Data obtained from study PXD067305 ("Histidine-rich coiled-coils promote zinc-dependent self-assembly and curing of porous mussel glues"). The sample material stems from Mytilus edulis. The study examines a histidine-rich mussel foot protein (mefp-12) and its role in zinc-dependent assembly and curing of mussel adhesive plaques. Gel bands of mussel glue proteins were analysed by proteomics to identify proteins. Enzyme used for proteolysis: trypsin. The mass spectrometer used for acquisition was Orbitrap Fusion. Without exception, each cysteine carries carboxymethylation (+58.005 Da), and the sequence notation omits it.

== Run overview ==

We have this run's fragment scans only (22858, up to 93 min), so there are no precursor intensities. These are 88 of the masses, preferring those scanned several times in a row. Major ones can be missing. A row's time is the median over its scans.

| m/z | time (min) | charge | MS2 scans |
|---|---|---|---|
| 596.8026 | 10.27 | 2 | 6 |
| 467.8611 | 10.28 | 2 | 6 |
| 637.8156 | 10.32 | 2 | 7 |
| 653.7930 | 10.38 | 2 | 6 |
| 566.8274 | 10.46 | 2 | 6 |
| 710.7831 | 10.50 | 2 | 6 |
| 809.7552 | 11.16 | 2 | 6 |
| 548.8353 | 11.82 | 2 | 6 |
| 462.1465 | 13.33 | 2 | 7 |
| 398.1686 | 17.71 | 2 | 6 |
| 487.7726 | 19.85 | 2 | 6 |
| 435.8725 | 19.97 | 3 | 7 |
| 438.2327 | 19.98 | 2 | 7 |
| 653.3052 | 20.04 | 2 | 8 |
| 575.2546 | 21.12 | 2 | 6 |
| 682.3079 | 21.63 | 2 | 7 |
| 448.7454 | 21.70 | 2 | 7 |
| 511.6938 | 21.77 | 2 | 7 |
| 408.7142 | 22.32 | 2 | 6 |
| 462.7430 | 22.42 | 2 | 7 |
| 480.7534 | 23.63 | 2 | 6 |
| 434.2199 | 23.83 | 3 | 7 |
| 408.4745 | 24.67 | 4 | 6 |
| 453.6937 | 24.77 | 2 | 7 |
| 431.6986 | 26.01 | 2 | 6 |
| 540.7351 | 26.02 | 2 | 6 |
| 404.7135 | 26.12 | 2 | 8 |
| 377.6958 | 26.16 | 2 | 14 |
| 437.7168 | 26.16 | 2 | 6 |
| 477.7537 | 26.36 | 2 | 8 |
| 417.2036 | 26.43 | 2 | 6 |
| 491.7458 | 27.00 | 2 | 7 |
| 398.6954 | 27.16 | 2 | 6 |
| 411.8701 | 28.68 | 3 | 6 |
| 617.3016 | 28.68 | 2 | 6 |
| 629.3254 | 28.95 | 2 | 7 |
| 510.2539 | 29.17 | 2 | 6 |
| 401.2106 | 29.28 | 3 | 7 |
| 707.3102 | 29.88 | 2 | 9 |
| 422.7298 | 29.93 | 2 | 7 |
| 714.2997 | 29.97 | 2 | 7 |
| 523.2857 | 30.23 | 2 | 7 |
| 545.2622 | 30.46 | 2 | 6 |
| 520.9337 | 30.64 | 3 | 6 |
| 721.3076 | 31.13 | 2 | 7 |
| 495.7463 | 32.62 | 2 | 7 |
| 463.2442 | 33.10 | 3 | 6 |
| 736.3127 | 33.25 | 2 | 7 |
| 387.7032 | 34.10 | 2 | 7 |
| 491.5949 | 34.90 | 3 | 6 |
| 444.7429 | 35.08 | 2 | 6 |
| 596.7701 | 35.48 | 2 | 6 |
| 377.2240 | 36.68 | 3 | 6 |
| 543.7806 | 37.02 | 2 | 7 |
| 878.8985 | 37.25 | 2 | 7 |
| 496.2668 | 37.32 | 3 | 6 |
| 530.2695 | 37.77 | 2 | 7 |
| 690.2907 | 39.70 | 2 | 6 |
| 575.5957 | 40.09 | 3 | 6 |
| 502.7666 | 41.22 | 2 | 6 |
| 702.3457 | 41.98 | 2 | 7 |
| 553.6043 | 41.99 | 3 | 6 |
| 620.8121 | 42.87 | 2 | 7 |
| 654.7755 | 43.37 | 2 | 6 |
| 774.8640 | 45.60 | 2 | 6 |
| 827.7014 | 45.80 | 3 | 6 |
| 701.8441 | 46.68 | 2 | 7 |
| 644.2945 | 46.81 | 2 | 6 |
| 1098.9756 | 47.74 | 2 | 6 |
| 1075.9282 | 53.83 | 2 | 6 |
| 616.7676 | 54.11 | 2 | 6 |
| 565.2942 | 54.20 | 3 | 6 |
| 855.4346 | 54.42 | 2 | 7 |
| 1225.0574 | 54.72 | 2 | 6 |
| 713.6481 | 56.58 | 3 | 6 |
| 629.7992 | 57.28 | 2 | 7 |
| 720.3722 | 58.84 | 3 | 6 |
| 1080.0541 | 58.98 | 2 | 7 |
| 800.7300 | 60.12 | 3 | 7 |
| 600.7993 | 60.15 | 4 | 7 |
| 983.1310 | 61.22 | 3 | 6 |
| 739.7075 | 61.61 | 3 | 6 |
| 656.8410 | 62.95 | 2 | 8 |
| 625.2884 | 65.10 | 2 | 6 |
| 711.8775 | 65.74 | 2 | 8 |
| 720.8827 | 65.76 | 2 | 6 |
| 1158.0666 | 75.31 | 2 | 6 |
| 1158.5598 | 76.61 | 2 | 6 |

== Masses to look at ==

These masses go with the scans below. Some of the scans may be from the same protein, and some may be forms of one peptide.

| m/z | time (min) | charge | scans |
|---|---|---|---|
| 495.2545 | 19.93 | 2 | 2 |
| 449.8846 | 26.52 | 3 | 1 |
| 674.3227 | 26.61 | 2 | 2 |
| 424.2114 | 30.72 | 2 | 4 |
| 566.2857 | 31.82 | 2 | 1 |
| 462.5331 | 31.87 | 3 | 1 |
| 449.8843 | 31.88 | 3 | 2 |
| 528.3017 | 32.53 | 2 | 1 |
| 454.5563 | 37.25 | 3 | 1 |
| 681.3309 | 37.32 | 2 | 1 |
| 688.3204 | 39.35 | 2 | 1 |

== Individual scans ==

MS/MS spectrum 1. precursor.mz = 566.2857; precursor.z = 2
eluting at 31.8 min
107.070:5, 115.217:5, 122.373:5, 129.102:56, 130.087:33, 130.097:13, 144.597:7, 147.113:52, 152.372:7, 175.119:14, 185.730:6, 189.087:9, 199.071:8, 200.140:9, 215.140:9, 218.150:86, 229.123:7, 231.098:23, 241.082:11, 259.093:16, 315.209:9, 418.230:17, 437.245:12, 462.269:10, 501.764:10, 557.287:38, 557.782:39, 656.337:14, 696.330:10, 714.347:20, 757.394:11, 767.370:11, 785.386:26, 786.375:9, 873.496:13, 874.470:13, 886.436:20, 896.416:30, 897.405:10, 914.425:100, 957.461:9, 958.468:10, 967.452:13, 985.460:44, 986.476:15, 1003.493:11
Marked peaks:
m/z 147.113: y1
m/z 218.150: y2
m/z 418.230: y4
m/z 437.245: y8²⁺
m/z 501.764: y9²⁺
m/z 259.093: b2
m/z 714.347: b6
m/z 785.386: b7
m/z 914.425: b8
m/z 985.460: b9
m/z 129.102: y1-H2O
m/z 130.087: y1-NH3
m/z 200.140: y2-H2O
m/z 241.082: b2-H2O
m/z 696.330: b6-H2O
m/z 767.370: b7-H2O
m/z 896.416: b8-H2O
m/z 897.405: b8-NH3
m/z 967.452: b9-H2O
m/z 231.098: a2
m/z 957.461: a9
m/z 557.287: parent-H2O²⁺
m/z 958.468: a9 M+1
Assignment: EEALRDAEAK, high
Source protein: Paramyosin (MEDL_24660, A0A8S3RM96)

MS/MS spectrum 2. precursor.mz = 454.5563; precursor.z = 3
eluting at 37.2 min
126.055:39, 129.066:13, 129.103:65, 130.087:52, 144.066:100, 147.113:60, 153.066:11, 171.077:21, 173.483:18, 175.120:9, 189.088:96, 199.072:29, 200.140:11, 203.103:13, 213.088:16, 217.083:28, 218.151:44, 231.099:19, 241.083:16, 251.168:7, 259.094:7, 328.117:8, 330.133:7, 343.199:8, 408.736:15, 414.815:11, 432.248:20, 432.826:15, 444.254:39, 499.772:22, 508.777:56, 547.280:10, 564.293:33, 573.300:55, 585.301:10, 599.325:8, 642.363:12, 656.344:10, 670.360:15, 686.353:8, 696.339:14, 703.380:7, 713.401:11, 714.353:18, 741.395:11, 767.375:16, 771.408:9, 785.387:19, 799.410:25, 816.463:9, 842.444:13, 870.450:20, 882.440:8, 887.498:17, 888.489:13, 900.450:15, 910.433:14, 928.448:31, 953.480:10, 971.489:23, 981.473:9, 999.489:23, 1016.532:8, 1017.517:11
Marked peaks:
m/z 147.113: y1
m/z 218.151: y2
m/z 432.248: y4
m/z 547.280: y5
m/z 703.380: y6
m/z 816.463: y7
m/z 408.736: y7²⁺
m/z 887.498: y8
m/z 444.254: y8²⁺
m/z 1016.532: y9
m/z 508.777: y9²⁺
m/z 573.300: y10²⁺
m/z 217.083: b2
m/z 129.103: y1-H2O
m/z 130.087: y1-NH3
m/z 200.140: y2-H2O
m/z 343.199: y3-H2O
m/z 686.353: y6-NH3
m/z 499.772: y9-H2O²⁺
m/z 564.293: y10-H2O²⁺
m/z 199.072: b2-H2O
m/z 328.117: b3-H2O
m/z 189.088: a2
m/z 203.103: TE-CO internal
m/z 213.088: TE-H2O internal
m/z 231.099: TE internal
m/z 241.083: EE-H2O internal
m/z 259.094: EE internal
m/z 330.133: EEA internal
Assignment: DTEEALRDAE[+14.0157]AK, fairly high
Source protein: Paramyosin (MEDL_24660, A0A8S3RM96)

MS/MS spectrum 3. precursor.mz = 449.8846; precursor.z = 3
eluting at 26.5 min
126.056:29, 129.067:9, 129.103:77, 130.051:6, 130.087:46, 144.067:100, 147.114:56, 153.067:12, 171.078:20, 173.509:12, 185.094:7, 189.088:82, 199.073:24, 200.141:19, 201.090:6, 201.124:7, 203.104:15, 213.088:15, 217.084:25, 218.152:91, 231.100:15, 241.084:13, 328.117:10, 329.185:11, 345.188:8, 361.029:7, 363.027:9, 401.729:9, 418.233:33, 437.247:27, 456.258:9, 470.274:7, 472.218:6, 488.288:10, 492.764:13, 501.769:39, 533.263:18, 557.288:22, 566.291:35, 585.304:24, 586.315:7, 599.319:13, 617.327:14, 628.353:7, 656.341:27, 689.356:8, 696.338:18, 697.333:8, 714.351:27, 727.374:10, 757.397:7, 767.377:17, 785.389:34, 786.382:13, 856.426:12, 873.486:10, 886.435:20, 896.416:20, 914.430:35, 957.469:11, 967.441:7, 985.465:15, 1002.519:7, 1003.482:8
Compared with scan 2, the neutral mass is about 14.02 Da lighter. Recurring here: scan 2's b2, y1 and y2. Moved by the same mass, divided by the ion's charge: scan 2's y4 to 418.233, y5 to 533.263, y7²⁺ to 401.729, y8 to 873.486, y8²⁺ to 437.247.
Marked peaks:
m/z 147.114: y1
m/z 218.152: y2
m/z 418.233: y4
m/z 533.263: y5
m/z 345.188: y6²⁺
m/z 401.729: y7²⁺
m/z 873.486: y8
m/z 437.247: y8²⁺
m/z 501.769: y9²⁺
m/z 566.291: y10²⁺
m/z 217.084: b2
m/z 129.103: y1-H2O
m/z 130.087: y1-NH3
m/z 200.141: y2-H2O
m/z 201.124: y2-NH3
m/z 329.185: y3-H2O
m/z 492.764: y9-H2O²⁺
m/z 557.288: y10-H2O²⁺
m/z 199.073: b2-H2O
m/z 328.117: b3-H2O
m/z 189.088: a2
m/z 201.090: EA internal
m/z 203.104: TE-CO internal
m/z 213.088: TE-H2O internal
m/z 231.100: TE internal
m/z 456.258: ALRD internal
m/z 470.274: EALR internal
m/z 472.218: RDAE internal
Assignment: DTEEALRDAEAK, high
Source protein: Paramyosin (MEDL_24660, A0A8S3RM96)

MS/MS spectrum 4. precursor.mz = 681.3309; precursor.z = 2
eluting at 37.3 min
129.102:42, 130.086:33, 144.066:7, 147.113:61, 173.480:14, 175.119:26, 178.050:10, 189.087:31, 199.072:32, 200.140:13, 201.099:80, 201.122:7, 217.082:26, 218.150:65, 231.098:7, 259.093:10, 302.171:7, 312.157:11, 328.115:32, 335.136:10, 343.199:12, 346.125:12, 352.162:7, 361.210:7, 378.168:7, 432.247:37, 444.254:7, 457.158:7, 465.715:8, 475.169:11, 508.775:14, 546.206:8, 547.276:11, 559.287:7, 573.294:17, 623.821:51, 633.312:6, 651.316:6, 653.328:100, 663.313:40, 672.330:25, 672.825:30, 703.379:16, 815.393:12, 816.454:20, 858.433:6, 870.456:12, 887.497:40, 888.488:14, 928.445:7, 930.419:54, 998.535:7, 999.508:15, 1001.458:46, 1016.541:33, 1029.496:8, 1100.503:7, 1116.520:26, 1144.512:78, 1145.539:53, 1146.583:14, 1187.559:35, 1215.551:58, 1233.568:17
Same neutral mass as scan 2, in a different charge state and at about the same time. Recurring here: scan 2's y5, y6, y7, y8, y8²⁺, y9, y9²⁺ and y10²⁺.
Marked peaks:
m/z 147.113: y1
m/z 218.150: y2
m/z 361.210: y3
m/z 432.247: y4
m/z 547.276: y5
m/z 703.379: y6
m/z 816.454: y7
m/z 887.497: y8
m/z 444.254: y8²⁺
m/z 1016.541: y9
m/z 508.775: y9²⁺
m/z 573.294: y10²⁺
m/z 623.821: y11²⁺
m/z 217.082: b2
m/z 346.125: b3
m/z 475.169: b4
m/z 546.206: b5
m/z 815.393: b7
m/z 930.419: b8
m/z 465.715: b8²⁺
m/z 1001.458: b9
m/z 1144.512: b10
m/z 1215.551: b11
m/z 129.102: y1-H2O
m/z 130.086: y1-NH3
m/z 200.140: y2-H2O
m/z 201.122: y2-NH3
m/z 343.199: y3-H2O
m/z 998.535: y9-H2O
m/z 999.508: y9-NH3
m/z 199.072: b2-H2O
m/z 328.115: b3-H2O
m/z 457.158: b4-H2O
m/z 189.087: a2
m/z 1116.520: a10
m/z 1187.559: a11
m/z 672.330: parent-H2O²⁺
m/z 672.825: parent-NH3²⁺
m/z 231.098: TE internal
m/z 259.093: EE internal
Assignment: DTEEALRDAE[+14.0157]AK, fairly high
Source protein: Paramyosin (MEDL_24660, A0A8S3RM96)

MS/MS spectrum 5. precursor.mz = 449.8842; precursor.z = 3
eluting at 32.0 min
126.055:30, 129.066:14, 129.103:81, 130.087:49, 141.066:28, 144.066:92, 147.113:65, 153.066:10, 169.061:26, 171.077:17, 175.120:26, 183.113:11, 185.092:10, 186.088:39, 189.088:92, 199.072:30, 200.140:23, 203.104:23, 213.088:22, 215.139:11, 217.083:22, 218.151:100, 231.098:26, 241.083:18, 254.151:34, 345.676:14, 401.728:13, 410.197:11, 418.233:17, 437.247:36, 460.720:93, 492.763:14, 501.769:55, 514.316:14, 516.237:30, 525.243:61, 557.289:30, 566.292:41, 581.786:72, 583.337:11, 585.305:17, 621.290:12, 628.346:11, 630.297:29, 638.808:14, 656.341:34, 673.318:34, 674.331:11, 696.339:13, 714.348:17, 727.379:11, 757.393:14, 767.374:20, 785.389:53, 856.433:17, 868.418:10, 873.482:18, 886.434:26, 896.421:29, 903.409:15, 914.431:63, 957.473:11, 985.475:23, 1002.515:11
Same precursor as scan 3, but 5 min later. Shared peaks include that scan's y1, y2, y4, y7²⁺, y8, y8²⁺, y9²⁺ and y10²⁺.
Marked peaks:
m/z 147.113: y1
m/z 218.151: y2
m/z 418.233: y4
m/z 401.728: y7²⁺
m/z 873.482: y8
m/z 437.247: y8²⁺
m/z 1002.515: y9
m/z 501.769: y9²⁺
m/z 566.292: y10²⁺
m/z 217.083: b2
m/z 129.103: y1-H2O
m/z 130.087: y1-NH3
m/z 200.140: y2-H2O
m/z 516.237: y5-NH3
m/z 492.763: y9-H2O²⁺
m/z 557.289: y10-H2O²⁺
m/z 199.072: b2-H2O
m/z 189.088: a2
m/z 674.331: parent²⁺
Assignment: DTEEALRDAEAK, high
Source protein: Paramyosin (MEDL_24660, A0A8S3RM96)

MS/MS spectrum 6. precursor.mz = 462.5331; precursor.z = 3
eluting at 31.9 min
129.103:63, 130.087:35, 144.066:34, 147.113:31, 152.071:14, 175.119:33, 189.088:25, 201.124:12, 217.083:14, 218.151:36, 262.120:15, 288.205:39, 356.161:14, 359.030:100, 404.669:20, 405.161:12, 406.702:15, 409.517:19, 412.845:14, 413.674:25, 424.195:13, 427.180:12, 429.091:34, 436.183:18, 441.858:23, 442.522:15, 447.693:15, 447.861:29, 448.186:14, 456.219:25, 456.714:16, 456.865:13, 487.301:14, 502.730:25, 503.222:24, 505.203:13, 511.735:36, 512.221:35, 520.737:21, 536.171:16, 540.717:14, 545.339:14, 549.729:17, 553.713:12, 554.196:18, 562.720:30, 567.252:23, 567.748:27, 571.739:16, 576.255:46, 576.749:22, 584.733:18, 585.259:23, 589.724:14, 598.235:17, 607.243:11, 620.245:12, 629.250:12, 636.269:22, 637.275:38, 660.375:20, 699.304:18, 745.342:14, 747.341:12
Marked peaks:
m/z 147.113: y1
m/z 218.151: y2
m/z 456.219: y8²⁺
m/z 520.737: y9²⁺
m/z 585.259: y10²⁺
m/z 424.195: y11³⁺
m/z 217.083: b2
m/z 584.733: b10²⁺
m/z 620.245: b11²⁺
m/z 129.103: y1-H2O
m/z 130.087: y1-NH3
m/z 201.124: y2-NH3
m/z 511.735: y9-H2O²⁺
m/z 512.221: y9-NH3²⁺
m/z 576.255: y10-H2O²⁺
m/z 576.749: y10-NH3²⁺
m/z 189.088: a2
m/z 456.865: parent-NH3³⁺
Assignment: DTEEALRDAEAK with a calcium ion in place of two protons (+37.947 Da) (unlocalised), low
Source protein: Paramyosin (MEDL_24660, A0A8S3RM96), if the peptide is right

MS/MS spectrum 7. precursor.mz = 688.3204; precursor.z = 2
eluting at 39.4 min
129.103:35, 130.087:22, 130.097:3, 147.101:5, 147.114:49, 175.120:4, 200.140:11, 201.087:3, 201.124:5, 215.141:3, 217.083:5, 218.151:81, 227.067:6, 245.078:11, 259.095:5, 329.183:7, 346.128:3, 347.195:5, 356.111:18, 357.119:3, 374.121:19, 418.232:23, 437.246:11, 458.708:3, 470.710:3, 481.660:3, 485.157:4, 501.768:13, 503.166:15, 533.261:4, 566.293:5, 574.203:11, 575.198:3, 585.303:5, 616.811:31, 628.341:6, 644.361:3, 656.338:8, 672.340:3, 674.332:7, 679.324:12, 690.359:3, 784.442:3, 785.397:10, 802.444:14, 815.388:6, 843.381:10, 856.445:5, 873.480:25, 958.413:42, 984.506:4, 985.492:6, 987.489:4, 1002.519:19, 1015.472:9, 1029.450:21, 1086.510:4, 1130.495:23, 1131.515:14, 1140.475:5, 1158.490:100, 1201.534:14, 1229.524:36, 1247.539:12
Compared with scan 3, the neutral mass is about 27.99 Da heavier. Recurring here: that scan's y1, y2, y4, y5, y8, y8²⁺, y9²⁺ and y10²⁺. Moved by the same mass: that scan's b2 to 245.078.
Marked peaks:
m/z 147.114: y1
m/z 218.151: y2
m/z 347.195: y3
m/z 418.232: y4
m/z 533.261: y5
m/z 802.444: y7
m/z 873.480: y8
m/z 437.246: y8²⁺
m/z 1002.519: y9
m/z 501.768: y9²⁺
m/z 566.293: y10²⁺
m/z 616.811: y11²⁺
m/z 245.078: b2
m/z 374.121: b3
m/z 503.166: b4
m/z 574.203: b5
m/z 843.381: b7
m/z 958.413: b8
m/z 1029.450: b9
m/z 1158.490: b10
m/z 1229.524: b11
m/z 129.103: y1-H2O
m/z 130.087: y1-NH3
m/z 200.140: y2-H2O
m/z 201.124: y2-NH3
m/z 329.183: y3-H2O
m/z 672.340: y6-NH3
m/z 784.442: y7-H2O
m/z 856.445: y8-NH3
m/z 984.506: y9-H2O
m/z 985.492: y9-NH3
m/z 227.067: b2-H2O
m/z 356.111: b3-H2O
m/z 485.157: b4-H2O
m/z 470.710: b8-H2O²⁺
m/z 1140.475: b10-H2O
m/z 217.083: a2
m/z 346.128: a3
m/z 815.388: a7
m/z 1130.495: a10
m/z 1201.534: a11
m/z 679.324: parent-H2O²⁺
m/z 201.087: EA internal
m/z 259.095: EE internal
Assignment: [+27.9949]-DTEEALRDAEAK, fairly high
Source protein: Paramyosin (MEDL_24660, A0A8S3RM96)

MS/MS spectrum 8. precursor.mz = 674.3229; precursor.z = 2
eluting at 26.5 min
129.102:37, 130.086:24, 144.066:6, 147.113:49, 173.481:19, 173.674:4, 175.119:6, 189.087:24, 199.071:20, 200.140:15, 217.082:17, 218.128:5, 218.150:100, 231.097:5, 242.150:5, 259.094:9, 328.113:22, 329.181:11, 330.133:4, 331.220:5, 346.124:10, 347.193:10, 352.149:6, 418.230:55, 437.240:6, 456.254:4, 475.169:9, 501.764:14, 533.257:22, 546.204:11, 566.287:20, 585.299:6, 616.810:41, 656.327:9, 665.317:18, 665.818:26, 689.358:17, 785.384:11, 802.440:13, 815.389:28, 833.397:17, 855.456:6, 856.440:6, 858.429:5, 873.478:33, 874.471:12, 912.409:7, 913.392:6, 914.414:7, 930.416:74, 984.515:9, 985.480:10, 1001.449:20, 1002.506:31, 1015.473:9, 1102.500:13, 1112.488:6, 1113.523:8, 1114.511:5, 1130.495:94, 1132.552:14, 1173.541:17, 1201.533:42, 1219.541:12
The same neutral mass as scan 5, in a different charge state, but 6 min earlier. The peaks in common include scan 5's b2, y1, y2, y4, y8, y8²⁺, y9²⁺ and y10²⁺.
Marked peaks:
m/z 147.113: y1
m/z 218.150: y2
m/z 347.193: y3
m/z 418.230: y4
m/z 533.257: y5
m/z 689.358: y6
m/z 802.440: y7
m/z 873.478: y8
m/z 437.240: y8²⁺
m/z 501.764: y9²⁺
m/z 566.287: y10²⁺
m/z 616.810: y11²⁺
m/z 217.082: b2
m/z 346.124: b3
m/z 475.169: b4
m/z 546.204: b5
m/z 815.389: b7
m/z 930.416: b8
m/z 1001.449: b9
m/z 1130.495: b10
m/z 1201.533: b11
m/z 129.102: y1-H2O
m/z 130.086: y1-NH3
m/z 200.140: y2-H2O
m/z 329.181: y3-H2O
m/z 984.515: y9-H2O
m/z 199.071: b2-H2O
m/z 328.113: b3-H2O
m/z 912.409: b8-H2O
m/z 913.392: b8-NH3
m/z 1112.488: b10-H2O
m/z 189.087: a2
m/z 1102.500: a10
m/z 1173.541: a11
m/z 665.317: parent-H2O²⁺
m/z 231.097: TE internal
m/z 259.094: EE internal
m/z 456.254: ALRD internal
m/z 665.818: parent-H2O²⁺ M+1
Assignment: DTEEALRDAEAK, high
Source protein: Paramyosin (MEDL_24660, A0A8S3RM96)

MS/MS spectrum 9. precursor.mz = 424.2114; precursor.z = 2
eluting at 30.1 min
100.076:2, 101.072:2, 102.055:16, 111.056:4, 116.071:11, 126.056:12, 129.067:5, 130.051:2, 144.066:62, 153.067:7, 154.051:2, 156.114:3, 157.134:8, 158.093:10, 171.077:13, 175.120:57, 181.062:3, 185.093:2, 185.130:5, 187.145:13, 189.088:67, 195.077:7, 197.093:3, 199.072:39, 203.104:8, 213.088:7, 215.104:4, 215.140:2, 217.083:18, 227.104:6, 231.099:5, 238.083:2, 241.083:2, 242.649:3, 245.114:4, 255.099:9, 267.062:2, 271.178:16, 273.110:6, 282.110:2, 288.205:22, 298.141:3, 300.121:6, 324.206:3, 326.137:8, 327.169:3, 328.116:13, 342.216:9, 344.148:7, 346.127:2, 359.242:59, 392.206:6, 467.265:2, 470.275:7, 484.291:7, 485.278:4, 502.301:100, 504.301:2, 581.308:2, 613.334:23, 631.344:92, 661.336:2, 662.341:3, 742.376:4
Compared with scan 4, this peptide measures about 514.24 Da lighter. Recurring here: that scan's b2 and b3. Shifted by that mass: scan 4's y9 to 502.301 (y4 here).
Marked peaks:
m/z 175.120: y1
m/z 288.205: y2
m/z 359.242: y3
m/z 502.301: y4
m/z 631.344: y5
m/z 217.083: b2
m/z 346.127: b3
m/z 158.093: y1-NH3
m/z 271.178: y2-NH3
m/z 342.216: y3-NH3
m/z 484.291: y4-H2O
m/z 485.278: y4-NH3
m/z 242.649: y4-H2O²⁺
m/z 613.334: y5-H2O
m/z 199.072: b2-H2O
m/z 328.116: b3-H2O
m/z 189.088: a2
m/z 157.134: AL-CO internal
m/z 185.130: AL internal
m/z 197.093: E[+14.0157]A-H2O internal
m/z 203.104: TE-CO internal
m/z 213.088: TE-H2O internal
m/z 215.104: E[+14.0157]A internal
m/z 231.099: TE internal
m/z 245.114: EE[+14.0157]-CO internal
m/z 255.099: EE[+14.0157]-H2O internal
m/z 273.110: EE[+14.0157] internal
m/z 326.137: EE[+14.0157]A-H2O internal
m/z 344.148: EE[+14.0157]A internal
m/z 102.055: imm. E
Assignment: DTEE[+14.0157]ALR, fairly high
Source protein: Paramyosin (MEDL_24660, A0A8S3RM96)

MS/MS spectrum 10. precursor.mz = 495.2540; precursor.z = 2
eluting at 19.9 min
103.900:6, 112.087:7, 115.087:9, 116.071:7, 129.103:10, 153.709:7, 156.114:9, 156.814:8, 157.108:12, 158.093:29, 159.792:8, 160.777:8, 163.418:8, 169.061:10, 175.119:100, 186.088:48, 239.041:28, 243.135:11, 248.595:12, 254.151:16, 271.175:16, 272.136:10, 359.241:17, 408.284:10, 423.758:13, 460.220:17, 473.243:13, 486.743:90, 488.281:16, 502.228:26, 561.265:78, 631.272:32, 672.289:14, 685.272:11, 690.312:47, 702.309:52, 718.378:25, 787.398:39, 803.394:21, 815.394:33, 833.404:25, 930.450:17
Marked peaks:
m/z 175.119: y1
m/z 359.241: y3
m/z 488.281: y4
m/z 718.378: y6
m/z 833.404: y7
m/z 272.136: b2
m/z 502.228: b4
m/z 631.272: b5
m/z 702.309: b6
m/z 815.394: b7
m/z 157.108: y1-H2O
m/z 158.093: y1-NH3
m/z 271.175: y2-NH3
m/z 787.398: a7
m/z 486.743: parent-NH3²⁺
m/z 112.087: imm. R-NH3
Assignment: RDTEEALR, high
Source protein: Paramyosin (MEDL_24660, A0A8S3RM96)

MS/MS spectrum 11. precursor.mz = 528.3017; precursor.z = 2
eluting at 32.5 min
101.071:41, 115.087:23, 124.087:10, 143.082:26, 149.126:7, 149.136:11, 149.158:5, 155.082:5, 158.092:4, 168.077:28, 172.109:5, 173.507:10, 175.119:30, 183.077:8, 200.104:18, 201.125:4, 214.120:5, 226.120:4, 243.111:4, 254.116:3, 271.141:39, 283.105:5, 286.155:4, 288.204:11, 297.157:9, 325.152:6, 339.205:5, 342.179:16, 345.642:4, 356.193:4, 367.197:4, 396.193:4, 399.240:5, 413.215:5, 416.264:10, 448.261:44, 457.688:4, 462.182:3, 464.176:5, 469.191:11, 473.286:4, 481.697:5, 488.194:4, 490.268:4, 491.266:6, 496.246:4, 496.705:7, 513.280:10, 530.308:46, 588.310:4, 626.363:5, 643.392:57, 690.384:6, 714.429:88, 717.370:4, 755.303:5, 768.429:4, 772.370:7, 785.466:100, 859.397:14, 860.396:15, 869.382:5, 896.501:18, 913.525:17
Marked peaks:
m/z 175.119: y1
m/z 288.204: y2
m/z 416.264: y3
m/z 530.308: y4
m/z 643.392: y5
m/z 714.429: y6
m/z 785.466: y7
m/z 913.525: y8
m/z 143.082: b2
m/z 271.141: b3
m/z 342.179: b4
m/z 413.215: b5
m/z 158.092: y1-NH3
m/z 399.240: y3-NH3
m/z 513.280: y4-NH3
m/z 626.363: y5-NH3
m/z 896.501: y8-NH3
m/z 254.116: b3-NH3
m/z 325.152: b4-NH3
m/z 396.193: b5-NH3
m/z 115.087: a2
m/z 172.109: AQ-CO internal
m/z 200.104: AQ internal
m/z 243.111: NQ internal
m/z 356.193: LNQ internal
m/z 101.071: imm. Q
Assignment: AAQAALNQLR, high
Source protein: Paramyosin (MEDL_24660, A0A8S3RM96)

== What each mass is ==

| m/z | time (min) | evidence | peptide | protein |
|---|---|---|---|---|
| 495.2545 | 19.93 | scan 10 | RDTEEALR | Paramyosin (A0A8S3RM96) |
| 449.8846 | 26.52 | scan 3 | DTEEALRDAEAK | Paramyosin (A0A8S3RM96) |
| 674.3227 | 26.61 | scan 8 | DTEEALRDAEAK | Paramyosin (A0A8S3RM96) |
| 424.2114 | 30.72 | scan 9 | DTEE[+14.0157]ALR | Paramyosin (A0A8S3RM96) |
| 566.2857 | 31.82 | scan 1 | EEALRDAEAK | Paramyosin (A0A8S3RM96) |
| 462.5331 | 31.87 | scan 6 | DTEEALRDAEAK and a calcium ion in place of two protons (+37.947 Da), position not fixed by the fragments (only a guess) | Paramyosin (A0A8S3RM96), if the peptide is right |
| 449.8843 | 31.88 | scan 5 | DTEEALRDAEAK | Paramyosin (A0A8S3RM96) |
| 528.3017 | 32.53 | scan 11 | AAQAALNQLR | Paramyosin (A0A8S3RM96) |
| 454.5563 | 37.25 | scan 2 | DTEEALRDAE[+14.0157]AK | Paramyosin (A0A8S3RM96) |
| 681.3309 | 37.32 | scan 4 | DTEEALRDAE[+14.0157]AK | Paramyosin (A0A8S3RM96) |
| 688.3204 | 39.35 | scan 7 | [+27.9949]-DTEEALRDAEAK | Paramyosin (A0A8S3RM96) |

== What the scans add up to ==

- Scans 1, 2, 3, 4, 5, 7, 8, 9, 10 and 11: 5 peptides of Paramyosin (MEDL_24660, A0A8S3RM96). These scans cover residues 471-483 and 486-495 of its 869 residues. Scan 6 may belong here too.